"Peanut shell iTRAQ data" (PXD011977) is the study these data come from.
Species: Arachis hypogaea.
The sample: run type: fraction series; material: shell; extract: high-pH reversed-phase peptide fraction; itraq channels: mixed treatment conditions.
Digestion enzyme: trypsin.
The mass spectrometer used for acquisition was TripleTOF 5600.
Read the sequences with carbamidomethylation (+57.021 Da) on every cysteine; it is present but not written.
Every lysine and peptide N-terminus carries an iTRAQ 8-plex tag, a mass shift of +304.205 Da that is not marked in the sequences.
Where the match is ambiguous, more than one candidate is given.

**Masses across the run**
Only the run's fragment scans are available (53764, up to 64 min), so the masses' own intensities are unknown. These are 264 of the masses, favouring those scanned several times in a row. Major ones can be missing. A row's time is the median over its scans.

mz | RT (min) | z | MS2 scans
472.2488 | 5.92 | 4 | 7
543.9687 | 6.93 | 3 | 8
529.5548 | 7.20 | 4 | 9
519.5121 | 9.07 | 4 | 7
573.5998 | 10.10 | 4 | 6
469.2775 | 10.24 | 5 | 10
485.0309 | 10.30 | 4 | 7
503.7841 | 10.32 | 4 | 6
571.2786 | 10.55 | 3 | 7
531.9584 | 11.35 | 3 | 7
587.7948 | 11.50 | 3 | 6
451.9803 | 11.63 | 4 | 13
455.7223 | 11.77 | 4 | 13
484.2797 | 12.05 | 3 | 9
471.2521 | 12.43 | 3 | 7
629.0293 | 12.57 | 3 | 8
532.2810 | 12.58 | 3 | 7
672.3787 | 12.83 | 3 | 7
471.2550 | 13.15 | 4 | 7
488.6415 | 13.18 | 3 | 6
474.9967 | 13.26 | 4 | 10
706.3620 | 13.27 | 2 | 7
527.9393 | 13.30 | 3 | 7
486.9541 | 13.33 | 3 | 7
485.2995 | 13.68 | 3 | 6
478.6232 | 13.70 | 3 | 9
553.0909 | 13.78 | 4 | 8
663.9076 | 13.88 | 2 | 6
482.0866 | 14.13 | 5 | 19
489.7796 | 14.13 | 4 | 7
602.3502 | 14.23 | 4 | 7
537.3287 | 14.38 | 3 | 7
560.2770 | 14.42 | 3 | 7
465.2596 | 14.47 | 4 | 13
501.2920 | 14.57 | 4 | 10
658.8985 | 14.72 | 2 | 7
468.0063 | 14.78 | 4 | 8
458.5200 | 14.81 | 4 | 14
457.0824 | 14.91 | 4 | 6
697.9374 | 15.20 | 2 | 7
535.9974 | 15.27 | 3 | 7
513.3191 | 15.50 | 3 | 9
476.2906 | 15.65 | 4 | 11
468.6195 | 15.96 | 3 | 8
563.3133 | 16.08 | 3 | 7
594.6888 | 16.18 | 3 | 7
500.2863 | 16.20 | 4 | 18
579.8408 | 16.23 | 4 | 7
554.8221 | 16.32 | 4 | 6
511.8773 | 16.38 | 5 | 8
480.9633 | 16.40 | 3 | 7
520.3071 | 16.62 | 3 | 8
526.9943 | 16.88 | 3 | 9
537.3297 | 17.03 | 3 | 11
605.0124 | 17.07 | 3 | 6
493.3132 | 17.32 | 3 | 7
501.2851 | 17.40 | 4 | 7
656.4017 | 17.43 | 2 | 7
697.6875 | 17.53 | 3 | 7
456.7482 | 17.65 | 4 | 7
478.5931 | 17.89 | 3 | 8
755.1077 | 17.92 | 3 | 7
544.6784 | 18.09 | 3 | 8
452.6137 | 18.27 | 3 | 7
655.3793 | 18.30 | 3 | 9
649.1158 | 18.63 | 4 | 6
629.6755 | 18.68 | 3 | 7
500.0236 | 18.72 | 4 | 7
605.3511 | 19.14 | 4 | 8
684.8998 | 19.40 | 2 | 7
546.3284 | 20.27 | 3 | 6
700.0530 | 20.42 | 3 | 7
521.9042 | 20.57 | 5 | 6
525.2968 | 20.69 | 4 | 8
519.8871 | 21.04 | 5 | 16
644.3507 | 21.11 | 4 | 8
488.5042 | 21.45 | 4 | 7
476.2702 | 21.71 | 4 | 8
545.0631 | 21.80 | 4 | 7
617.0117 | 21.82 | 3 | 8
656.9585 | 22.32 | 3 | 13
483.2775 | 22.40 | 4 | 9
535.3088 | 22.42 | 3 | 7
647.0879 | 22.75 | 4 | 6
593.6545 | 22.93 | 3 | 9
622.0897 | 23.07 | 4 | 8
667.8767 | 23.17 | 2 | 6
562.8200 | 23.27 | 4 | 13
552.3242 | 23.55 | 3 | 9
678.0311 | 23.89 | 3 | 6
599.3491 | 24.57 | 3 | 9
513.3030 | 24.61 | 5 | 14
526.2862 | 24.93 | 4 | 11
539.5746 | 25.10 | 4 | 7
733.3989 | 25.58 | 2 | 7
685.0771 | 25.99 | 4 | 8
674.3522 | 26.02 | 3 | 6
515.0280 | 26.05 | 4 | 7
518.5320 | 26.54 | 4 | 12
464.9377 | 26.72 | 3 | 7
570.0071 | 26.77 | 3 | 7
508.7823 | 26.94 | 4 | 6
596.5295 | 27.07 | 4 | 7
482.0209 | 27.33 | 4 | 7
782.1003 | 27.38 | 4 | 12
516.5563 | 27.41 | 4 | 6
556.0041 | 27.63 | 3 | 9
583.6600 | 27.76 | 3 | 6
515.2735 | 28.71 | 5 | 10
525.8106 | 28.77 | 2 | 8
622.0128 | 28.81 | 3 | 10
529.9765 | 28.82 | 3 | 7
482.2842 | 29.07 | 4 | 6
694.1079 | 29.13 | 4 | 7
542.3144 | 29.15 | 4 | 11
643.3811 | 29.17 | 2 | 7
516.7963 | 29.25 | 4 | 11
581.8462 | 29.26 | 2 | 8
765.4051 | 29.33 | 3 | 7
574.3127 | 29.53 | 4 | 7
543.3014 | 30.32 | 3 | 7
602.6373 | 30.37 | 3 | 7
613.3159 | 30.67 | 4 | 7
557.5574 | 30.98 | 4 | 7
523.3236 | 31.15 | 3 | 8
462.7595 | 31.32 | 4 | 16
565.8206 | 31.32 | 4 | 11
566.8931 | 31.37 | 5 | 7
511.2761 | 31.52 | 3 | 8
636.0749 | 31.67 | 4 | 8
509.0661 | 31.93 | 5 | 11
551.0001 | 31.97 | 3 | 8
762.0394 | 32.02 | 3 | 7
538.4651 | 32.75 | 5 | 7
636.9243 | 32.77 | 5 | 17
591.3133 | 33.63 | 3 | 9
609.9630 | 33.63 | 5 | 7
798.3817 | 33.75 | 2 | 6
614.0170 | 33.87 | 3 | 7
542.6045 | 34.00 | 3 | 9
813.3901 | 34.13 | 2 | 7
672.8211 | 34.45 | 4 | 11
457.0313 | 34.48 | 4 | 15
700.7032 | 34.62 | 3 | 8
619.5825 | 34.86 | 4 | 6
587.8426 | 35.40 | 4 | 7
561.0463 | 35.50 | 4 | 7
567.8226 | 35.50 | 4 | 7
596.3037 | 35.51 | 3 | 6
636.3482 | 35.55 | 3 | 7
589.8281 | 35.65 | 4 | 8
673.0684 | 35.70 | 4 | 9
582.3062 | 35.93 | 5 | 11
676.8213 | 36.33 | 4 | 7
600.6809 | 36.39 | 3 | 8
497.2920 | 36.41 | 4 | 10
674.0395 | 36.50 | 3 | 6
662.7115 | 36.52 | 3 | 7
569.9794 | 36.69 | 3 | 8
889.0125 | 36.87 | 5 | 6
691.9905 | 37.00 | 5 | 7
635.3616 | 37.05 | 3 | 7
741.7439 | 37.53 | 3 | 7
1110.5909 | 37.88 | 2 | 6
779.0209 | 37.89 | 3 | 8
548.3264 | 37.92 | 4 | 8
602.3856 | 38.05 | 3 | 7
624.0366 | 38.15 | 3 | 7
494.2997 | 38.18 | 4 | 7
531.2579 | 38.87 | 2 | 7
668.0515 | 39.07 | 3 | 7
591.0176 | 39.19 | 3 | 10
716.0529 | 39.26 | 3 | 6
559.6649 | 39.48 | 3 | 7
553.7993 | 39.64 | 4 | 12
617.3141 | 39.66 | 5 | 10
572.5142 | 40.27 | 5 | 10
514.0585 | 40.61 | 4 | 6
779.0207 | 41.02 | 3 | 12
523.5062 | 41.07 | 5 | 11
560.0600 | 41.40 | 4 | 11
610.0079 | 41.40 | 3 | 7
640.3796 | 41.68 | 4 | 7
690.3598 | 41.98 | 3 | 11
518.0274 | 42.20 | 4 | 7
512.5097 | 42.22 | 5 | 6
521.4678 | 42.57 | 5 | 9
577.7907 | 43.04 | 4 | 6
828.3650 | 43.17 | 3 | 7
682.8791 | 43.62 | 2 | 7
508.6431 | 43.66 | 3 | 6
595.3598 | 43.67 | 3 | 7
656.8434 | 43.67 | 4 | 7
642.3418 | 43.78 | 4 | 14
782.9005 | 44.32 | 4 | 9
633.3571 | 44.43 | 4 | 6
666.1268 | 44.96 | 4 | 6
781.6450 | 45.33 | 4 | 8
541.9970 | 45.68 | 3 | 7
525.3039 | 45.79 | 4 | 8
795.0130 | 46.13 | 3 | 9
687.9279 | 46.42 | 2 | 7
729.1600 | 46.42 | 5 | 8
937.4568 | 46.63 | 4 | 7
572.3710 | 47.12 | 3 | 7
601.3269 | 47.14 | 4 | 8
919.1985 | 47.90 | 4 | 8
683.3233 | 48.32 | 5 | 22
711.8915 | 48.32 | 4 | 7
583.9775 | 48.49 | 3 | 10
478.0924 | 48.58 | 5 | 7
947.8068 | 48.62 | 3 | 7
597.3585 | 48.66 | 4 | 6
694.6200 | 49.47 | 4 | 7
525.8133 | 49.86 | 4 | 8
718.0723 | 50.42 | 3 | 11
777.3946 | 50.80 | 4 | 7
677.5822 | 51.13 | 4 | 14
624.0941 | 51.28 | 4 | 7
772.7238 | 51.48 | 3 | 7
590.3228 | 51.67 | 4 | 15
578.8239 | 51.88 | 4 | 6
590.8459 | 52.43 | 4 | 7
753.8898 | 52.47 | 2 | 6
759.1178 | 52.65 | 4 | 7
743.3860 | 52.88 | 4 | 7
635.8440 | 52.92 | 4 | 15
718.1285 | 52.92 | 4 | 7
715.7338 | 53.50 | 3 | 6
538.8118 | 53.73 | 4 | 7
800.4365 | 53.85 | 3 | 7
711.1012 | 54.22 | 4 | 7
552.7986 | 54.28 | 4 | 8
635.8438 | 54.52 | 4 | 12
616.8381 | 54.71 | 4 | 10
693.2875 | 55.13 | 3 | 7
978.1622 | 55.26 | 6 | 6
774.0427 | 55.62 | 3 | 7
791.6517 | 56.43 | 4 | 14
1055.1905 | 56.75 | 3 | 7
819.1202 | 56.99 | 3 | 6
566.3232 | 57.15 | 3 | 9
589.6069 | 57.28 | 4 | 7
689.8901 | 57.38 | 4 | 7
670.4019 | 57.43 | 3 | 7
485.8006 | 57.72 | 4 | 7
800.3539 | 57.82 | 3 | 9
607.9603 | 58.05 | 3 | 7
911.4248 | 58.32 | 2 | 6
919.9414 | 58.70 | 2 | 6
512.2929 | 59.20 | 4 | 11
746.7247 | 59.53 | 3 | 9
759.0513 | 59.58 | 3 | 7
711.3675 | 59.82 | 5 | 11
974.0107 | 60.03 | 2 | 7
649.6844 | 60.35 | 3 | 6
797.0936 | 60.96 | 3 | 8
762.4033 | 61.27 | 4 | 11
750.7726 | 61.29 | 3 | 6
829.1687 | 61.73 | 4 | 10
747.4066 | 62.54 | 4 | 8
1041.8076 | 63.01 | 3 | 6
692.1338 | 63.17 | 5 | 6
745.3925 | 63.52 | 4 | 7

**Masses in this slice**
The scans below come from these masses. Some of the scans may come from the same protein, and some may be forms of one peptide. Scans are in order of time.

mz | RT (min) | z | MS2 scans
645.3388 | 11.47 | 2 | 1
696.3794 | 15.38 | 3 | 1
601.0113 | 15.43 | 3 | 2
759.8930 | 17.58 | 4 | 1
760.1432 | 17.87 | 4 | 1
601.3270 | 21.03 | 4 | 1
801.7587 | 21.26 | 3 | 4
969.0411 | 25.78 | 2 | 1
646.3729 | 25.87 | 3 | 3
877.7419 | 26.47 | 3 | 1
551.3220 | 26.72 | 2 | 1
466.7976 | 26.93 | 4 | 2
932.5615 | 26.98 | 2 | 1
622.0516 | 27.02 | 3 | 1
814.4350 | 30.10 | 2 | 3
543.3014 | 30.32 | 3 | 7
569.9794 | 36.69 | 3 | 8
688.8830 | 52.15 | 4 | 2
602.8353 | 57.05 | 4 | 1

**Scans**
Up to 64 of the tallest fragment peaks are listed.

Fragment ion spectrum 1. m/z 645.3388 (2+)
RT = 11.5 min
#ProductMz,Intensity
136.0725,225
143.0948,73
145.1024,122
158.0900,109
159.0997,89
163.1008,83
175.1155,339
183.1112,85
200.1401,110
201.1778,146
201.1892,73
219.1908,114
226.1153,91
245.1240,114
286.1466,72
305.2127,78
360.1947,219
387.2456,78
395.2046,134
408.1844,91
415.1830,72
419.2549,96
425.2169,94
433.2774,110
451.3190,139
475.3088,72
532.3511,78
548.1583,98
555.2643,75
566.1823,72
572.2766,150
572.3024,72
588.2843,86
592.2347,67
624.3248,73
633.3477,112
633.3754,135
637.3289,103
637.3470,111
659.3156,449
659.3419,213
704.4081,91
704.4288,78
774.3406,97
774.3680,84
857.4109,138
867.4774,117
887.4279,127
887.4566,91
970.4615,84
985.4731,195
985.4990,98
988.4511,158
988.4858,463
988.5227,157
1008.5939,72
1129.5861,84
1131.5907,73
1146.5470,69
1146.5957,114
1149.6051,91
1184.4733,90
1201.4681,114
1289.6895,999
Assignment: QVSFEYGR
Estimated confidence: 80%
Lower-ranked matches: anything else [20%]
From: plant cystathionine gamma-synthase (Ahy_A10g047649, A0A445B325), if the peptide is right
Identified fragments: 175.1155 -> y1; 395.2046 -> y3; 857.4109 -> y7; 433.2774 -> b1; 158.0900 -> y1-17; 305.2127 -> tag ion

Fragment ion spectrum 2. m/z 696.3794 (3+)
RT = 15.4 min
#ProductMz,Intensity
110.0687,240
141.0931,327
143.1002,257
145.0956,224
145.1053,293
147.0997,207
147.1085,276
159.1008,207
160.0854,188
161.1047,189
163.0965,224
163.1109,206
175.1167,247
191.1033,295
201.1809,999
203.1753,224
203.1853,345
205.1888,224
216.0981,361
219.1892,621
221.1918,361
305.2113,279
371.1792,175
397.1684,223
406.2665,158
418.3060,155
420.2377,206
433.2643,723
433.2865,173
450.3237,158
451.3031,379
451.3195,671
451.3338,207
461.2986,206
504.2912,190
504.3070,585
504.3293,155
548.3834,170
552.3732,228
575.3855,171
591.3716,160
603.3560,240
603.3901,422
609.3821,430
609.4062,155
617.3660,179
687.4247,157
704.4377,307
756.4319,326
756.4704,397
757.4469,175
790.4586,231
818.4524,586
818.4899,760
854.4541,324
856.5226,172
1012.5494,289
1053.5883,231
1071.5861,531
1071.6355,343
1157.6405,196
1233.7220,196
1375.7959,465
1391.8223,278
Assignment: QAVTNPTN(+0.98)TVFGTK
Estimated confidence: 65%
Lower-ranked matches: QAVTNPTNTVFGTK at M+1 [20%]; anything else [15%]
From: Heat shock 70 kDa protein, mitochondrial (Ahy_A10g050887, A0A445BAR6)
Identified fragments under the best match: 451.3195 -> y1; 552.3732 -> y2; 609.3821 -> y3; 756.4704 -> y4; 1071.5861 -> y7; 433.2643 -> b1; 504.3070 -> b2; 704.4377 -> b4; 818.4524 -> b5; 591.3716 -> y3-18; 1053.5883 -> y7-18; 575.3855 -> a3; 305.2113 -> tag ion

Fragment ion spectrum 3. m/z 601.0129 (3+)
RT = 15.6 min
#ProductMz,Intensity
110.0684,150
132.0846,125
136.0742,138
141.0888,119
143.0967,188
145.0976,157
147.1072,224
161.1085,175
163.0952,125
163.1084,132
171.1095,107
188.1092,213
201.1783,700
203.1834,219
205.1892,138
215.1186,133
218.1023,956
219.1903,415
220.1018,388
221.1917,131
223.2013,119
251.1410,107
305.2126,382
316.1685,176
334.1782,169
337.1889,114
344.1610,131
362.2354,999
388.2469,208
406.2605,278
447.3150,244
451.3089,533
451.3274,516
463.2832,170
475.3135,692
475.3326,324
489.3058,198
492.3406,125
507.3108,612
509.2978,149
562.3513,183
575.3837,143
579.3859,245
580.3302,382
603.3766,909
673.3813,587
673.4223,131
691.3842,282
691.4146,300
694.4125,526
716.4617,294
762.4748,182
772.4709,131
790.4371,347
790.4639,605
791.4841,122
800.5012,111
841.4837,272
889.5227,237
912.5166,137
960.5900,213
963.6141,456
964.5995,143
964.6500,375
Assignment: TTPSVVAFN(+0.98)QK
Estimated confidence: 95%
Lower-ranked matches: none
From: Heat shock 70 kDa protein, mitochondrial (Ahy_A10g050887, A0A445BAR6)
Identified fragments: 451.3274 -> y1; 579.3859 -> y2; 694.4125 -> y3; 841.4837 -> y4; 912.5166 -> y5; 406.2605 -> b1; 507.3108 -> b2; 691.3842 -> b4; 790.4639 -> b5; 889.5227 -> b6; 960.5900 -> b7; 562.3513 -> y2-17; 489.3058 -> b2-18; 673.3813 -> b4-18; 762.4748 -> a5; 305.2126 -> tag ion

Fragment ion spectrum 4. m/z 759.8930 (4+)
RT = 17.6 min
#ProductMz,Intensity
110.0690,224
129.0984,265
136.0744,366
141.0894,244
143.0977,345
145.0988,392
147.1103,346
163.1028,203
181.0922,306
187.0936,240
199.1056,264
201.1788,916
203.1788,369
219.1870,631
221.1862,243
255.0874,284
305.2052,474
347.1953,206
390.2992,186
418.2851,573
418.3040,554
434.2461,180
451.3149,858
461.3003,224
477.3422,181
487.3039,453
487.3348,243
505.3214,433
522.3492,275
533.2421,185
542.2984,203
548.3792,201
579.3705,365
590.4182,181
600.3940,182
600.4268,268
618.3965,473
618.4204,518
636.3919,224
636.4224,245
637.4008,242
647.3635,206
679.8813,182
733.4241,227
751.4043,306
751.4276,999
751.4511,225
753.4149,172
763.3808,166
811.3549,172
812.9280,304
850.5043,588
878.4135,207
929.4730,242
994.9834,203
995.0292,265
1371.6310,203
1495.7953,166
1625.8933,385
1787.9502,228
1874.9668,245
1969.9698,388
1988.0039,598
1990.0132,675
Assignment: LSLPVGTDRDHEYSNPTVN(+0.98)GGAK
Estimated confidence: 98%
Lower-ranked matches: none
From: Alpha/beta hydrolase fold-3 domain-containing protein (Ahy_B09g100189, A0A444XW04)
Identified fragments: 451.3149 -> y1; 522.3492 -> y2; 579.3705 -> y3; 636.3919 -> y4; 751.4276 -> y5; 850.5043 -> y6; 418.3040 -> b1; 505.3214 -> b2; 618.4204 -> b3; 679.8813 -> b10^2; 1495.7953 -> b11; 812.9280 -> b12^2; 542.2984 -> b12^3; 1787.9502 -> b13; 1874.9668 -> b14; 994.9834 -> b15^2; 600.3940 -> b3-18; 929.4730 -> b14-17^2; 390.2992 -> a1; 477.3422 -> a2; 590.4182 -> a3; 110.0690 -> H immonium; 136.0744 -> Y immonium

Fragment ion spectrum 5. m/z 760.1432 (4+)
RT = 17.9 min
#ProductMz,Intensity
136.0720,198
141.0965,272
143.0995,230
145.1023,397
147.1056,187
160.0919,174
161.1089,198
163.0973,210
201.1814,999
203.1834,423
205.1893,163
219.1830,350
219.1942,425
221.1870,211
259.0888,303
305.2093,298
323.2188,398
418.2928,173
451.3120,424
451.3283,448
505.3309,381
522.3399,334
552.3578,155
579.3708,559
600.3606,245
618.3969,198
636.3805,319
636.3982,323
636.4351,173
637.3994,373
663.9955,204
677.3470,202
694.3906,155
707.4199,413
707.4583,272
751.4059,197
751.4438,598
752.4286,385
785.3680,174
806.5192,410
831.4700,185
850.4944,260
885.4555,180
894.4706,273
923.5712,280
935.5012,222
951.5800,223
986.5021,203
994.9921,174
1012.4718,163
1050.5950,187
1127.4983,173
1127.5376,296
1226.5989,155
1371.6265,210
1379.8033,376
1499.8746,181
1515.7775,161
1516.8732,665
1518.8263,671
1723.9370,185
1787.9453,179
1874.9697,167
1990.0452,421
Assignment: LSLPVGTDRDHEYSNPTVN(+0.98)GGAK at M+1
Estimated confidence: 75%
Lower-ranked matches: anything else [25%]
From: Alpha/beta hydrolase fold-3 domain-containing protein (Ahy_B09g100189, A0A444XW04), if the peptide is right
Identified fragments: 451.3120 -> y1; 579.3708 -> y3; 636.3982 -> y4; 850.4944 -> y6; 418.2928 -> b1; 505.3309 -> b2; 1787.9453 -> b13; 894.4706 -> b13^2; 1874.9697 -> b14; 994.9921 -> b15^2; 885.4555 -> b13-18^2; 986.5021 -> b15-17^2; 637.3994 -> y4 isotope

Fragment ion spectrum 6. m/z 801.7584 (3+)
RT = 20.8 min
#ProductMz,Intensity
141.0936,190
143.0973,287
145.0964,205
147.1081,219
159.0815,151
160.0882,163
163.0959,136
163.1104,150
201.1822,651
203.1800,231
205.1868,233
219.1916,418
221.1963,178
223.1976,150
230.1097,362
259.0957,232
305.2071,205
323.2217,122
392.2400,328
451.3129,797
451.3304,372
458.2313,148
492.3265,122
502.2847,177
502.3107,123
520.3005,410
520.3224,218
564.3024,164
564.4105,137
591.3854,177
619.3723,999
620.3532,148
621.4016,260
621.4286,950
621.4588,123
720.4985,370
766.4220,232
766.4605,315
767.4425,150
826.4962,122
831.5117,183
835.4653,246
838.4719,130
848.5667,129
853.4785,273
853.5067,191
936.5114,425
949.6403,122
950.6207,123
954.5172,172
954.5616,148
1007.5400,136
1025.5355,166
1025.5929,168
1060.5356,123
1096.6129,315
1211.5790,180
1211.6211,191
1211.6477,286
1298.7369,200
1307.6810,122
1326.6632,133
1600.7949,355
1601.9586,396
Assignment: SQVFSTAADN(+0.98)QTQVGIK
Estimated confidence: 85%
Lower-ranked matches: SQVFSTAADNQTQVGIK at M+1 [10%]; SQVFSTAADNQ(+0.98)TQVGIK [5%]
From: Heat shock 70 kDa protein, mitochondrial (Ahy_A10g050887, A0A445BAR6)
Identified fragments under the best match: 451.3129 -> y1; 564.4105 -> y2; 621.4286 -> y3; 720.4985 -> y4; 848.5667 -> y5; 392.2400 -> b1; 520.3005 -> b2; 619.3723 -> b3; 766.4605 -> b4; 853.4785 -> b5; 954.5172 -> b6; 1096.6129 -> b8; 1211.6211 -> b9; 1326.6632 -> b10; 831.5117 -> y5-17; 502.2847 -> b2-18; 835.4653 -> b5-18; 936.5114 -> b6-18; 1007.5400 -> b7-18; 591.3854 -> a3

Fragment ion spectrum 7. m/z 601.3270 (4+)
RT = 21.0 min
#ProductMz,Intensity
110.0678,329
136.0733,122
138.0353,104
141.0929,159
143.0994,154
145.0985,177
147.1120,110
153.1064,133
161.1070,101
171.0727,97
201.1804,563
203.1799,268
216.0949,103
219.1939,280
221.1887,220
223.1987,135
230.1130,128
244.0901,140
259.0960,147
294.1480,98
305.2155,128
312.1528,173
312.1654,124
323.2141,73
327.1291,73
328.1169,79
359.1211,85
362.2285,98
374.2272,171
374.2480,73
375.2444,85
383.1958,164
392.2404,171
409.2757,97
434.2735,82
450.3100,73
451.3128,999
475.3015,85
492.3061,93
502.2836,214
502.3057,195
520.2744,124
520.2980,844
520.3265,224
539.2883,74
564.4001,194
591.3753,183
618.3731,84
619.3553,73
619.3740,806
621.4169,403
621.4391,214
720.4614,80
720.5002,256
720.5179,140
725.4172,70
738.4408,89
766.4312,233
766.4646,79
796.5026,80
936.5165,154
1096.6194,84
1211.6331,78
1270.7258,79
Compared with scan 6, this peptide measures about 0.97 Da lighter. Shared peaks include scan 6's b1, b2, b3, b9, y1, y2, y3 and y4.
Assignment: SQVFSTAADNQTQVGIK
Estimated confidence: 99%
Lower-ranked matches: none
From: Heat shock 70 kDa protein, mitochondrial (Ahy_A10g050887, A0A445BAR6)
Identified fragments: 451.3128 -> y1; 564.4001 -> y2; 621.4169 -> y3; 720.5002 -> y4; 475.3015 -> y6^2; 392.2404 -> b1; 520.2980 -> b2; 619.3740 -> b3; 766.4312 -> b4; 1211.6331 -> b9; 502.2836 -> b2-18; 936.5165 -> b6-18; 492.3061 -> a2; 591.3753 -> a3; 738.4408 -> a4; 230.1130 -> int(QT)

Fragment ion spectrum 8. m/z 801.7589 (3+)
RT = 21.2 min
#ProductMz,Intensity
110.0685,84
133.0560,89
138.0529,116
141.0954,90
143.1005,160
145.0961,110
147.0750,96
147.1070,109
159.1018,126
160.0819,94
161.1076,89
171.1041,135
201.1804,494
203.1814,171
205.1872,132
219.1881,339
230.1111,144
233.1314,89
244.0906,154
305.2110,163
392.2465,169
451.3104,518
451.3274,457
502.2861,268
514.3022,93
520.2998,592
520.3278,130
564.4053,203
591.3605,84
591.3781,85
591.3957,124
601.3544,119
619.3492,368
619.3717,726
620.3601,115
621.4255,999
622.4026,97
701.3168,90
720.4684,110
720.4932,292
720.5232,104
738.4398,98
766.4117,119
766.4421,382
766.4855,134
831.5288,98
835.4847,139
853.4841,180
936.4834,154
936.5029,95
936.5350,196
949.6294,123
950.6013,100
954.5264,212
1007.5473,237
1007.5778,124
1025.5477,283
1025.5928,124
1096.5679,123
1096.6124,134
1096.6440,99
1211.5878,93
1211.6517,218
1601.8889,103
Assignment: SQVFSTAADNQTQ(+0.98)VGIK
Estimated confidence: 35%
Lower-ranked matches: SQVFSTAADN(+0.98)QTQVGIK [30%]; SQVFSTAADNQTQVGIK at M+1 [15%]; SQVFSTAADNQ(+0.98)TQVGIK [15%]
From: Heat shock 70 kDa protein, mitochondrial (Ahy_A10g050887, A0A445BAR6)
Identified fragments under the best match: 451.3104 -> y1; 564.4053 -> y2; 621.4255 -> y3; 720.4932 -> y4; 950.6013 -> y6; 392.2465 -> b1; 520.2998 -> b2; 619.3717 -> b3; 766.4421 -> b4; 853.4841 -> b5; 954.5264 -> b6; 1025.5477 -> b7; 1096.6124 -> b8; 502.2861 -> b2-18; 601.3544 -> b3-18; 936.5029 -> b6-18; 1007.5473 -> b7-18; 591.3781 -> a3; 305.2110 -> tag ion

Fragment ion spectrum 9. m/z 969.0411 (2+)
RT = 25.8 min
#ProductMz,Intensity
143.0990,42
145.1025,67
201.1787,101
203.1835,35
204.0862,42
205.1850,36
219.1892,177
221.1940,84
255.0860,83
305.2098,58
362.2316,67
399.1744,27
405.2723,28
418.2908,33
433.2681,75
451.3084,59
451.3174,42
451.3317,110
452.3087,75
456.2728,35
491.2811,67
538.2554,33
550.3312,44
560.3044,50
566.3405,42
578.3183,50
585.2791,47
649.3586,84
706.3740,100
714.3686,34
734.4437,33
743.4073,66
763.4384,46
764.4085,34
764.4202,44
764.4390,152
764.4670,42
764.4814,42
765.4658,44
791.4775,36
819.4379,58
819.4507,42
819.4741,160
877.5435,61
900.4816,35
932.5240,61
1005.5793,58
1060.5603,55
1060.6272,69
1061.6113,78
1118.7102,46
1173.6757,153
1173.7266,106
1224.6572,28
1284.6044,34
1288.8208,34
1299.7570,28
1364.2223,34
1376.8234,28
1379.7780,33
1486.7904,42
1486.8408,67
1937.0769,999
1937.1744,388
Assignment: GESAGLLQLPTDK
Estimated confidence: 99%
Lower-ranked matches: none
From: L-ascorbate peroxidase (Ahy_A03g016422, A0A445A8F3)
Identified fragments: 451.3174 -> y1; 566.3405 -> y2; 764.4390 -> y4; 877.5435 -> y5; 1005.5793 -> y6; 362.2316 -> b1; 491.2811 -> b2; 578.3183 -> b3; 649.3586 -> b4; 706.3740 -> b5; 819.4507 -> b6; 932.5240 -> b7; 1173.6757 -> b9; 1486.7904 -> b12; 560.3044 -> b3-18; 305.2098 -> tag ion

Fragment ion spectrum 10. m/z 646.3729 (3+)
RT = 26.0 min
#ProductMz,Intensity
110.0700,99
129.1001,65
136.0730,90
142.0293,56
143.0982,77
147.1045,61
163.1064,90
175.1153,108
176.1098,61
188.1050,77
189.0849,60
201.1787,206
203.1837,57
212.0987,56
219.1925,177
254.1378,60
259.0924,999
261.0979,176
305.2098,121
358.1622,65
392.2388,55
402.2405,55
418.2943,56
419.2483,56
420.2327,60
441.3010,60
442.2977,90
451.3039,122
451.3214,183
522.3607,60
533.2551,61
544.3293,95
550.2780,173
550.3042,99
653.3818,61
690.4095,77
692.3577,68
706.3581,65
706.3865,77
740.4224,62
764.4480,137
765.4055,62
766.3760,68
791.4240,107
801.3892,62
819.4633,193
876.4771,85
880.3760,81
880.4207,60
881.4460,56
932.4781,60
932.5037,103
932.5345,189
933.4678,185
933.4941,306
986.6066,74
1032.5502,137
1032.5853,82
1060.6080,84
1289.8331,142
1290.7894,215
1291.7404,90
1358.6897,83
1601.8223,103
The same neutral mass as scan 9, in a different charge state and at about the same time. The peaks in common include scan 9's b5, b6, b7, y1 and y4.
Assignment: GESAGLLQLPTDK
Estimated confidence: 90%
Lower-ranked matches: none
From: L-ascorbate peroxidase (Ahy_A03g016422, A0A445A8F3)
Identified fragments: 451.3214 -> y1; 764.4480 -> y4; 706.3581 -> b5; 819.4633 -> b6; 932.5345 -> b7; 1060.6080 -> b8; 550.3042 -> a3

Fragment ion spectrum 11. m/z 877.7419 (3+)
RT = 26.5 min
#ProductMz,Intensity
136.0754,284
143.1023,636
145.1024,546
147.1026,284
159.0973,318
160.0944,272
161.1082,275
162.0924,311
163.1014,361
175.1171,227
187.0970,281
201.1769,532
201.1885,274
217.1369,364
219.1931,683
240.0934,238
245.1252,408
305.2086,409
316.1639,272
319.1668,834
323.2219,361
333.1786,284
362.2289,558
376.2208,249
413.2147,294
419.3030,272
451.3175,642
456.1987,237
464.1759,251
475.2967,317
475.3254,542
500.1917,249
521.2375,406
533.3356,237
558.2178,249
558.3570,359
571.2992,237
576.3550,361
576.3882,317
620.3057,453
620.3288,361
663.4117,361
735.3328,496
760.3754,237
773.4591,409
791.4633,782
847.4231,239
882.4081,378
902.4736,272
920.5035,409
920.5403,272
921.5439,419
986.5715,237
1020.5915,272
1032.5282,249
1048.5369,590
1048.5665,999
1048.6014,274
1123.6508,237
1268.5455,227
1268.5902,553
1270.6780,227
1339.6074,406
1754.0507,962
Assignment: GLTSQEQPFASANNFDVSDSGR
Estimated confidence: 99%
Lower-ranked matches: none
From: J domain-containing protein (Ahy_B03g065578, A0A445A1Y9)
Identified fragments: 175.1171 -> y1; 319.1668 -> y3; 521.2375 -> y5; 620.3057 -> y6; 735.3328 -> y7; 882.4081 -> y8; 1268.5455 -> y12; 1339.6074 -> y13; 362.2289 -> b1; 475.3254 -> b2; 576.3550 -> b3; 663.4117 -> b4; 791.4633 -> b5; 920.5035 -> b6; 1048.5665 -> b7; 558.3570 -> b3-18; 773.4591 -> b5-18; 902.4736 -> b6-18

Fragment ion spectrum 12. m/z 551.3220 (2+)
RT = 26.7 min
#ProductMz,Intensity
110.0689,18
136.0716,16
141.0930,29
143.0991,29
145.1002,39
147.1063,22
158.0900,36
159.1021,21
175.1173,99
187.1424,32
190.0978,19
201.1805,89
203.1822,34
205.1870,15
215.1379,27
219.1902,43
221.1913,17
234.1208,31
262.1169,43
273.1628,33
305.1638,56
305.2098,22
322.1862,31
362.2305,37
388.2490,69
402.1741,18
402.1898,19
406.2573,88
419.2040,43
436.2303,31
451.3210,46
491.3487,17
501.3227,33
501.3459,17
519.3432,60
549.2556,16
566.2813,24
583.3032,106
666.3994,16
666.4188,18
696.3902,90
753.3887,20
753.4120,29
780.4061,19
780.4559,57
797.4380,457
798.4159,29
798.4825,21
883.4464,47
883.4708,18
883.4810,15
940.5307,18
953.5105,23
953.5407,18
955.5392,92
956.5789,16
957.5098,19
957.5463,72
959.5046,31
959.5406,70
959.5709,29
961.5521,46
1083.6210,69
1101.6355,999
Assignment: TIHAAER
Estimated confidence: 65%
Lower-ranked matches: anything else [35%]
From: plant cystathionine gamma-synthase (Ahy_A10g047649, A0A445B325), if the peptide is right
Identified fragments: 175.1173 -> y1; 583.3032 -> y5; 696.3902 -> y6; 406.2573 -> b1; 519.3432 -> b2; 798.4825 -> b5; 158.0900 -> y1-17; 780.4559 -> b5-18; 491.3487 -> a2; 1101.6355 -> p; 110.0689 -> H immonium

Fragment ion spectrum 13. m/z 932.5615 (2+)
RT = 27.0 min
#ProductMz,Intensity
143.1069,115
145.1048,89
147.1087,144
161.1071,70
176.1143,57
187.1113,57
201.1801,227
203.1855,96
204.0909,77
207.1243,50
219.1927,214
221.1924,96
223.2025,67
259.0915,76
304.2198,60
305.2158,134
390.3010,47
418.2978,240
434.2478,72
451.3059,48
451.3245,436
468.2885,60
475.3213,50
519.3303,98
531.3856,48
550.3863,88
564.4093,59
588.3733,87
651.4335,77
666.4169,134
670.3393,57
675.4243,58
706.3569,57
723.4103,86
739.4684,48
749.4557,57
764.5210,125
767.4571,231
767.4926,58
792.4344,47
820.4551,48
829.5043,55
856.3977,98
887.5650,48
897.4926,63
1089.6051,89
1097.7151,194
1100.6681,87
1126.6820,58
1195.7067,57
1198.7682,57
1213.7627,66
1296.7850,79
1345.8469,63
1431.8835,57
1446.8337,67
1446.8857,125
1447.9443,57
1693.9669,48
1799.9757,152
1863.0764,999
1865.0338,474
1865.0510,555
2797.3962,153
Assignment: LTFTPHVLTVK
Estimated confidence: 99%
Lower-ranked matches: none
From: AT-hook motif nuclear-localized protein (Ahy_A08g037787, A0A445BRY6)
Identified fragments: 451.3245 -> y1; 550.3863 -> y2; 651.4335 -> y3; 764.5210 -> y4; 1097.7151 -> y7; 1198.7682 -> y8; 1446.8857 -> y10; 418.2978 -> b1; 666.4169 -> b3; 767.4571 -> b4; 749.4557 -> b4-18; 1195.7067 -> b8-18; 1296.7850 -> b9-18; 390.3010 -> a1; 739.4684 -> a4; 305.2158 -> tag ion

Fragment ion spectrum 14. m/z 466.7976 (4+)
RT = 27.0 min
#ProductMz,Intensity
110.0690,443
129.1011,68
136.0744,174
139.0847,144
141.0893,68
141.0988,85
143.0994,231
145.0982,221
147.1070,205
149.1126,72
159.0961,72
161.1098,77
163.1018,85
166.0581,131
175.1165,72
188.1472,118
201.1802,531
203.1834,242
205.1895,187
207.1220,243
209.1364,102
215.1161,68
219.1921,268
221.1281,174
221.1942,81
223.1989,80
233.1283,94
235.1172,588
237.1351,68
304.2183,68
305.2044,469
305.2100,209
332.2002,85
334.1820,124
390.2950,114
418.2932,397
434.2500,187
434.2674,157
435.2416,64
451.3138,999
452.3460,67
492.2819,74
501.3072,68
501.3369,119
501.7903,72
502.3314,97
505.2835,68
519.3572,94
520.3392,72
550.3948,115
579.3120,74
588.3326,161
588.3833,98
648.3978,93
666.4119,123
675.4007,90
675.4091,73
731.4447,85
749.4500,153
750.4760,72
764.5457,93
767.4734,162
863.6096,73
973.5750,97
Same neutral mass as scan 13, at another charge and at about the same time. The peaks in common include that scan's b1, b3, b4, y1 and y2.
Assignment: LTFTPHVLTVK
Estimated confidence: 95%
Lower-ranked matches: none
From: AT-hook motif nuclear-localized protein (Ahy_A08g037787, A0A445BRY6)
Identified fragments: 451.3138 -> y1; 550.3948 -> y2; 418.2932 -> b1; 666.4119 -> b3; 767.4734 -> b4; 501.3369 -> b2-18; 648.3978 -> b3-18; 749.4500 -> b4-18; 492.2819 -> b6-18^2; 390.2950 -> a1; 110.0690 -> H immonium; 305.2100 -> tag ion

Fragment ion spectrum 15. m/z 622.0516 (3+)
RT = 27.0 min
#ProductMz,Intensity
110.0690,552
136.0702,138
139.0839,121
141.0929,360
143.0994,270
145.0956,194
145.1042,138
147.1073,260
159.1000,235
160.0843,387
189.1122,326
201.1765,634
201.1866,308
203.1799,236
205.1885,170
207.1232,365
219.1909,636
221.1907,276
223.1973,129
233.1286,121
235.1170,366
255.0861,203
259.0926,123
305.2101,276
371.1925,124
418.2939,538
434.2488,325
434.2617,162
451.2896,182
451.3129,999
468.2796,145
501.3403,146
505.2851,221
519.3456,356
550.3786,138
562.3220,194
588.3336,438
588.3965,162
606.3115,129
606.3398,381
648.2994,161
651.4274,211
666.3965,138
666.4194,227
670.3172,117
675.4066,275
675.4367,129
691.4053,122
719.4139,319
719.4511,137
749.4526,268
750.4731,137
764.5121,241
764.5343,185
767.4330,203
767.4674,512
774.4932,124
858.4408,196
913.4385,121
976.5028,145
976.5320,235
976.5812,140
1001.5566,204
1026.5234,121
The same neutral mass as scan 13, in a different charge state and at about the same time. Recurring here: scan 13's b1, b3, b4, y1, y2, y3 and y4.
Assignment: LTFTPHVLTVK
Estimated confidence: 98%
Lower-ranked matches: none
From: AT-hook motif nuclear-localized protein (Ahy_A08g037787, A0A445BRY6)
Identified fragments: 451.3129 -> y1; 550.3786 -> y2; 651.4274 -> y3; 764.5121 -> y4; 418.2939 -> b1; 519.3456 -> b2; 666.4194 -> b3; 767.4674 -> b4; 1001.5566 -> b6; 501.3403 -> b2-18; 749.4526 -> b4-18; 110.0690 -> H immonium; 305.2101 -> tag ion

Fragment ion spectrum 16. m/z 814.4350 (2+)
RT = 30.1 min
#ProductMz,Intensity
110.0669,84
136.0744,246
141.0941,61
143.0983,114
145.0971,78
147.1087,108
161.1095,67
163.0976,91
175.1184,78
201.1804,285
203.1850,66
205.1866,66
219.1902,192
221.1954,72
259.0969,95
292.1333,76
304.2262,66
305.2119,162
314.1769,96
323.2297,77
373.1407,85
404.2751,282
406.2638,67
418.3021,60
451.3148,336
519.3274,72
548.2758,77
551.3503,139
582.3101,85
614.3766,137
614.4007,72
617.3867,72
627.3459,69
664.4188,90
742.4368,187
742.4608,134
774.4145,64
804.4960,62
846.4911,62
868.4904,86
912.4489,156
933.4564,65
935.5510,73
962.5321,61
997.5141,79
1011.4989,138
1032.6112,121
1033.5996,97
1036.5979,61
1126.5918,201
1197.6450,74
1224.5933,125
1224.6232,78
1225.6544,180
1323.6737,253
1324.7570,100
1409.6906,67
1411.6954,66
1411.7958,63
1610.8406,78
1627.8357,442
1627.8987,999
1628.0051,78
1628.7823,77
Assignment: VNVVGQFYNAGR
Estimated confidence: 90%
Lower-ranked matches: none
From: Alpha/beta hydrolase fold-3 domain-containing protein (Ahy_B09g100189, A0A444XW04)
Identified fragments: 175.1184 -> y1; 912.4489 -> y8; 1011.4989 -> y9; 1224.6232 -> y11; 404.2751 -> b1; 617.3867 -> b3; 136.0744 -> Y immonium; 305.2119 -> tag ion

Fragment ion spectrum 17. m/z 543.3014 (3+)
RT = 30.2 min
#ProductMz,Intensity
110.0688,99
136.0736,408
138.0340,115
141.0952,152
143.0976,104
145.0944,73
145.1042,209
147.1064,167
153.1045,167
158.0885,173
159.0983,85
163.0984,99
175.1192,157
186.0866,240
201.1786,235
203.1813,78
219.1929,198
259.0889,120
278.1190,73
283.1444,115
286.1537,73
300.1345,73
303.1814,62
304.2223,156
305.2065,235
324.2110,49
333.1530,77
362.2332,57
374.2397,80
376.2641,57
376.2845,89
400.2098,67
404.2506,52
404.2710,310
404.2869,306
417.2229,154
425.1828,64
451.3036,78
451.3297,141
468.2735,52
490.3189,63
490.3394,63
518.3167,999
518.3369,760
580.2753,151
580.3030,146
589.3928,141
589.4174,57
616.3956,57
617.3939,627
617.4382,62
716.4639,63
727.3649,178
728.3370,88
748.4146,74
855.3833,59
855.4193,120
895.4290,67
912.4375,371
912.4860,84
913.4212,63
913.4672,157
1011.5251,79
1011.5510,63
The same neutral mass as scan 16, in a different charge state and at about the same time. Recurring here: that scan's b3, y1 and y8.
Assignment: VNVVGQFYNAGR
Estimated confidence: 99%
Lower-ranked matches: none
From: Alpha/beta hydrolase fold-3 domain-containing protein (Ahy_B09g100189, A0A444XW04)
Identified fragments: 175.1192 -> y1; 303.1814 -> y3; 417.2229 -> y4; 580.2753 -> y5; 727.3649 -> y6; 855.4193 -> y7; 912.4375 -> y8; 1011.5251 -> y9; 404.2869 -> b1; 518.3167 -> b2; 617.3939 -> b3; 716.4639 -> b4; 286.1537 -> y3-17; 376.2845 -> a1; 490.3394 -> a2; 589.3928 -> a3; 425.1828 -> int(FYN); 136.0736 -> Y immonium

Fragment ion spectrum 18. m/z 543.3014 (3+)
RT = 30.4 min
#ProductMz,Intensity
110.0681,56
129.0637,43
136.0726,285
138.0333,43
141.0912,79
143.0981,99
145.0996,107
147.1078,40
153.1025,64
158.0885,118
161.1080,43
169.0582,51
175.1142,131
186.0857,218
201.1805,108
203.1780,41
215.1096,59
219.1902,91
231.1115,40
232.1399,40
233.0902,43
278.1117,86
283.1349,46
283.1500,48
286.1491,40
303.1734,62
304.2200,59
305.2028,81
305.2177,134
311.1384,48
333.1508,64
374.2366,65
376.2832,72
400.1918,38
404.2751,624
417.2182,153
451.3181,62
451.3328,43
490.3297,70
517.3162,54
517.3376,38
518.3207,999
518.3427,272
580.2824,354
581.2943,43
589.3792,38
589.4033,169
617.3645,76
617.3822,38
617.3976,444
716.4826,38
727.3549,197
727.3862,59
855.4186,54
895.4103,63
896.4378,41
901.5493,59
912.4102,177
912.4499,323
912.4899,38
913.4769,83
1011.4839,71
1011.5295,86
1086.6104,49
Same precursor as scan 17 and at about the same time. Recurring here: scan 17's b2, b3, y3, y4, y5, y6, y7 and y8.
Assignment: VNVVGQFYNAGR
Estimated confidence: 99%
Lower-ranked matches: none
From: Alpha/beta hydrolase fold-3 domain-containing protein (Ahy_B09g100189, A0A444XW04)
Identified fragments: 232.1399 -> y2; 303.1734 -> y3; 417.2182 -> y4; 580.2824 -> y5; 727.3549 -> y6; 855.4186 -> y7; 912.4499 -> y8; 1011.4839 -> y9; 404.2751 -> b1; 518.3207 -> b2; 617.3976 -> b3; 901.5493 -> b6; 215.1096 -> y2-17; 286.1491 -> y3-17; 400.1918 -> y4-17; 895.4103 -> y8-17; 376.2832 -> a1; 490.3297 -> a2; 589.4033 -> a3; 186.0857 -> int(GQ); 278.1117 -> int(YN); 311.1384 -> int(FY)

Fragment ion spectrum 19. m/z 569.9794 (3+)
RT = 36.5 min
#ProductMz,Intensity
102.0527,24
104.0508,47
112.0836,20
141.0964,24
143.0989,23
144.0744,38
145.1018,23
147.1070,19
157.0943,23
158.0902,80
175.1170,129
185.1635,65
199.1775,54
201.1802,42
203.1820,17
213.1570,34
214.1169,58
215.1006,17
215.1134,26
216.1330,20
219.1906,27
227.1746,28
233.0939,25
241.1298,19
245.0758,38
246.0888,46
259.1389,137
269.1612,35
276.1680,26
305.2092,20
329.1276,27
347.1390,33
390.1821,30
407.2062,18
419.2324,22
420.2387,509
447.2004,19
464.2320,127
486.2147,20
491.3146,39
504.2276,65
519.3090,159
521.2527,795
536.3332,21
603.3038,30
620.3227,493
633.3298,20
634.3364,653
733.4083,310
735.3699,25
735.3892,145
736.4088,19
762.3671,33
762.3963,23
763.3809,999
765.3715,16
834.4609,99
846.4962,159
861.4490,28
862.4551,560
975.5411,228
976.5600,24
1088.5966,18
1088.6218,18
Assignment: DVDEVLLVGGMTR
Estimated confidence: 99%
Lower-ranked matches: none
From: Heat shock 70 kDa protein, mitochondrial (Ahy_A10g050887, A0A445BAR6)
Identified fragments: 175.1170 -> y1; 276.1680 -> y2; 407.2062 -> y3; 464.2320 -> y4; 521.2527 -> y5; 620.3227 -> y6; 733.4083 -> y7; 846.4962 -> y8; 420.2387 -> b1; 519.3090 -> b2; 634.3364 -> b3; 763.3809 -> b4; 862.4551 -> b5; 975.5411 -> b6; 1088.6218 -> b7; 158.0902 -> y1-17; 259.1389 -> y2-17; 390.1821 -> y3-17; 447.2004 -> y4-17; 504.2276 -> y5-17; 603.3038 -> y6-17; 491.3146 -> a2; 735.3892 -> a4; 834.4609 -> a5; 227.1746 -> int(LL); 245.0758 -> int(DE); 347.1390 -> int(GGMT); 104.0508 -> M immonium

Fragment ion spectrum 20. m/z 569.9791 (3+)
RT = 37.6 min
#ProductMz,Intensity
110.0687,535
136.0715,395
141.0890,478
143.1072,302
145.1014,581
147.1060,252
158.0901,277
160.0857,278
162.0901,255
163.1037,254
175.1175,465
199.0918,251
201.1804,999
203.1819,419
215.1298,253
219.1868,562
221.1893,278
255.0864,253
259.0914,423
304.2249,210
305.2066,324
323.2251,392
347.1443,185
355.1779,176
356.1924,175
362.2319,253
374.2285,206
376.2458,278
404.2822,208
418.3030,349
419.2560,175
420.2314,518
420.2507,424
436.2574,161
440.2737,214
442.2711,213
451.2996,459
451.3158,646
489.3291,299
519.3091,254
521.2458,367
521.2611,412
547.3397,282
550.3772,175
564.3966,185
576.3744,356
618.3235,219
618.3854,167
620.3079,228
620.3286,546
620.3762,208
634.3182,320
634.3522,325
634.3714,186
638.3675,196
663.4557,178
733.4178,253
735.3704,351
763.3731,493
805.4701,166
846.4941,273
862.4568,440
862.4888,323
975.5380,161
The same precursor as scan 19. Recurring here: that scan's b2, b4, b5, b6, y1, y5, y6 and y8.
Assignment: DVDEVLLVGGMTR
Estimated confidence: 99%
Lower-ranked matches: none
From: Heat shock 70 kDa protein, mitochondrial (Ahy_A10g050887, A0A445BAR6)
Identified fragments: 175.1175 -> y1; 521.2458 -> y5; 620.3286 -> y6; 846.4941 -> y8; 420.2314 -> b1; 519.3091 -> b2; 763.3731 -> b4; 862.4568 -> b5; 975.5380 -> b6; 158.0901 -> y1-17

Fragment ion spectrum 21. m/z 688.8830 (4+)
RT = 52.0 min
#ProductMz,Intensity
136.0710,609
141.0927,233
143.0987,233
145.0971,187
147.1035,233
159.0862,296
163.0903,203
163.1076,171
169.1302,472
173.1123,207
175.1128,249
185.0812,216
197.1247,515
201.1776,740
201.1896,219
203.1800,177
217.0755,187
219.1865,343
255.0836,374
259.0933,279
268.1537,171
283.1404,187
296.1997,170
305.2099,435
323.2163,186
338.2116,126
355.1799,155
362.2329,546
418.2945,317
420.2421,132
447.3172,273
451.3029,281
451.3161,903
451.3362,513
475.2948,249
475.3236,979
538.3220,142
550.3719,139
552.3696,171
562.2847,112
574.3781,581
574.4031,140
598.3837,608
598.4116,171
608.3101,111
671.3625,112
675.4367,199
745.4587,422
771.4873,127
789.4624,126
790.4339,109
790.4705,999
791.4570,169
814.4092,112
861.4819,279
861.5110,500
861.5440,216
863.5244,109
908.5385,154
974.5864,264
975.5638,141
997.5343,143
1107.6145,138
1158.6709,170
Assignment: GIVTDAITTPVVNTSAYFFK
Estimated confidence: 99%
Lower-ranked matches: none
From: plant cystathionine gamma-synthase (Ahy_A10g047649, A0A445B325)
Identified fragments: 451.3161 -> y1; 598.3837 -> y2; 745.4587 -> y3; 362.2329 -> b1; 475.3236 -> b2; 574.3781 -> b3; 675.4367 -> b4; 790.4705 -> b5; 861.5110 -> b6; 974.5864 -> b7; 1158.6709 -> b9-18; 447.3172 -> a2; 296.1997 -> int(PVV)

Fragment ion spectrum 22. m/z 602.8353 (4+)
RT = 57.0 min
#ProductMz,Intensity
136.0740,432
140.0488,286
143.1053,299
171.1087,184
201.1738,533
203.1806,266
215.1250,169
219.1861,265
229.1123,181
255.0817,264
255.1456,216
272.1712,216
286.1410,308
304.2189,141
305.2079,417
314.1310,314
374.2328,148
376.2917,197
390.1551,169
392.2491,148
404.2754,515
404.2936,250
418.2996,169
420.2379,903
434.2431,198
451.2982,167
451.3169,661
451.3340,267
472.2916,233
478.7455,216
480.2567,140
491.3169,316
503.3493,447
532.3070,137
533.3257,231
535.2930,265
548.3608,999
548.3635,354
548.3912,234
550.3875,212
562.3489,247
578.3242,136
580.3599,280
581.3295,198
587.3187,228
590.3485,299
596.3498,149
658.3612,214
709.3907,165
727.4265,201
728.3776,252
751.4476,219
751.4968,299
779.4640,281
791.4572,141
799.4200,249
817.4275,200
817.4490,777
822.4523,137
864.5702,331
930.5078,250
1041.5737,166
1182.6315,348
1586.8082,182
Assignment: unidentified

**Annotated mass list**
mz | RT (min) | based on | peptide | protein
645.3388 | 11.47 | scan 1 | QVSFEYGR (uncertain) | plant cystathionine gamma-synthase (A0A445B325), if the peptide is right
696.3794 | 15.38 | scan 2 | QAVTNPTN(+0.98)TVFGTK (uncertain) | Heat shock 70 kDa protein, mitochondrial (A0A445BAR6)
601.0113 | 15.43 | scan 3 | TTPSVVAFN(+0.98)QK | Heat shock 70 kDa protein, mitochondrial (A0A445BAR6)
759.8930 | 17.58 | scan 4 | LSLPVGTDRDHEYSNPTVN(+0.98)GGAK | Alpha/beta hydrolase fold-3 domain-containing protein (A0A444XW04)
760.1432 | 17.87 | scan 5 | LSLPVGTDRDHEYSNPTVN(+0.98)GGAK at M+1 (uncertain) | Alpha/beta hydrolase fold-3 domain-containing protein (A0A444XW04), if the peptide is right
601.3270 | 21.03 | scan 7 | SQVFSTAADNQTQVGIK | Heat shock 70 kDa protein, mitochondrial (A0A445BAR6)
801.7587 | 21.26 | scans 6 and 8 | SQVFSTAADN(+0.98)QTQVGIK (modification uncertain) | Heat shock 70 kDa protein, mitochondrial (A0A445BAR6)
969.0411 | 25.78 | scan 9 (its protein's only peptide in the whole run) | GESAGLLQLPTDK | L-ascorbate peroxidase (A0A445A8F3) (rests on one peptide)
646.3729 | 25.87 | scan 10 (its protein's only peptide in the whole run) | GESAGLLQLPTDK | L-ascorbate peroxidase (A0A445A8F3) (rests on one peptide)
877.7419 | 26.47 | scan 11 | GLTSQEQPFASANNFDVSDSGR | J domain-containing protein (A0A445A1Y9)
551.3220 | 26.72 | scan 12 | TIHAAER (uncertain) | plant cystathionine gamma-synthase (A0A445B325), if the peptide is right
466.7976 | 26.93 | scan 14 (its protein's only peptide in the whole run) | LTFTPHVLTVK | AT-hook motif nuclear-localized protein (A0A445BRY6) (rests on one peptide)
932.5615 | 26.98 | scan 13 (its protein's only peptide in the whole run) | LTFTPHVLTVK | AT-hook motif nuclear-localized protein (A0A445BRY6) (rests on one peptide)
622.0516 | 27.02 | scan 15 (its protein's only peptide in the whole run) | LTFTPHVLTVK | AT-hook motif nuclear-localized protein (A0A445BRY6) (rests on one peptide)
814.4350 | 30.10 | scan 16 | VNVVGQFYNAGR | Alpha/beta hydrolase fold-3 domain-containing protein (A0A444XW04)
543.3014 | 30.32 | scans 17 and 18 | VNVVGQFYNAGR | Alpha/beta hydrolase fold-3 domain-containing protein (A0A444XW04)
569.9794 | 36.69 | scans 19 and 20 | DVDEVLLVGGMTR | Heat shock 70 kDa protein, mitochondrial (A0A445BAR6)
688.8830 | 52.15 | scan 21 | GIVTDAITTPVVNTSAYFFK | plant cystathionine gamma-synthase (A0A445B325)
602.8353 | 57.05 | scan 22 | unlabelled | -

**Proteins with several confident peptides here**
- Scans 2, 3, 6, 7, 8, 19 and 20: 4 peptides of Heat shock 70 kDa protein, mitochondrial (Ahy_A10g050887, A0A445BAR6). These scans cover residues 81-91, 103-116, 373-385 and 463-479 of its 1949 residues.
- Scans 4, 16, 17 and 18: 2 peptides of Alpha/beta hydrolase fold-3 domain-containing protein (Ahy_B09g100189, A0A444XW04). These scans cover residues 266-288 and 326-337 of its 359 residues. Scan 5 may belong here too.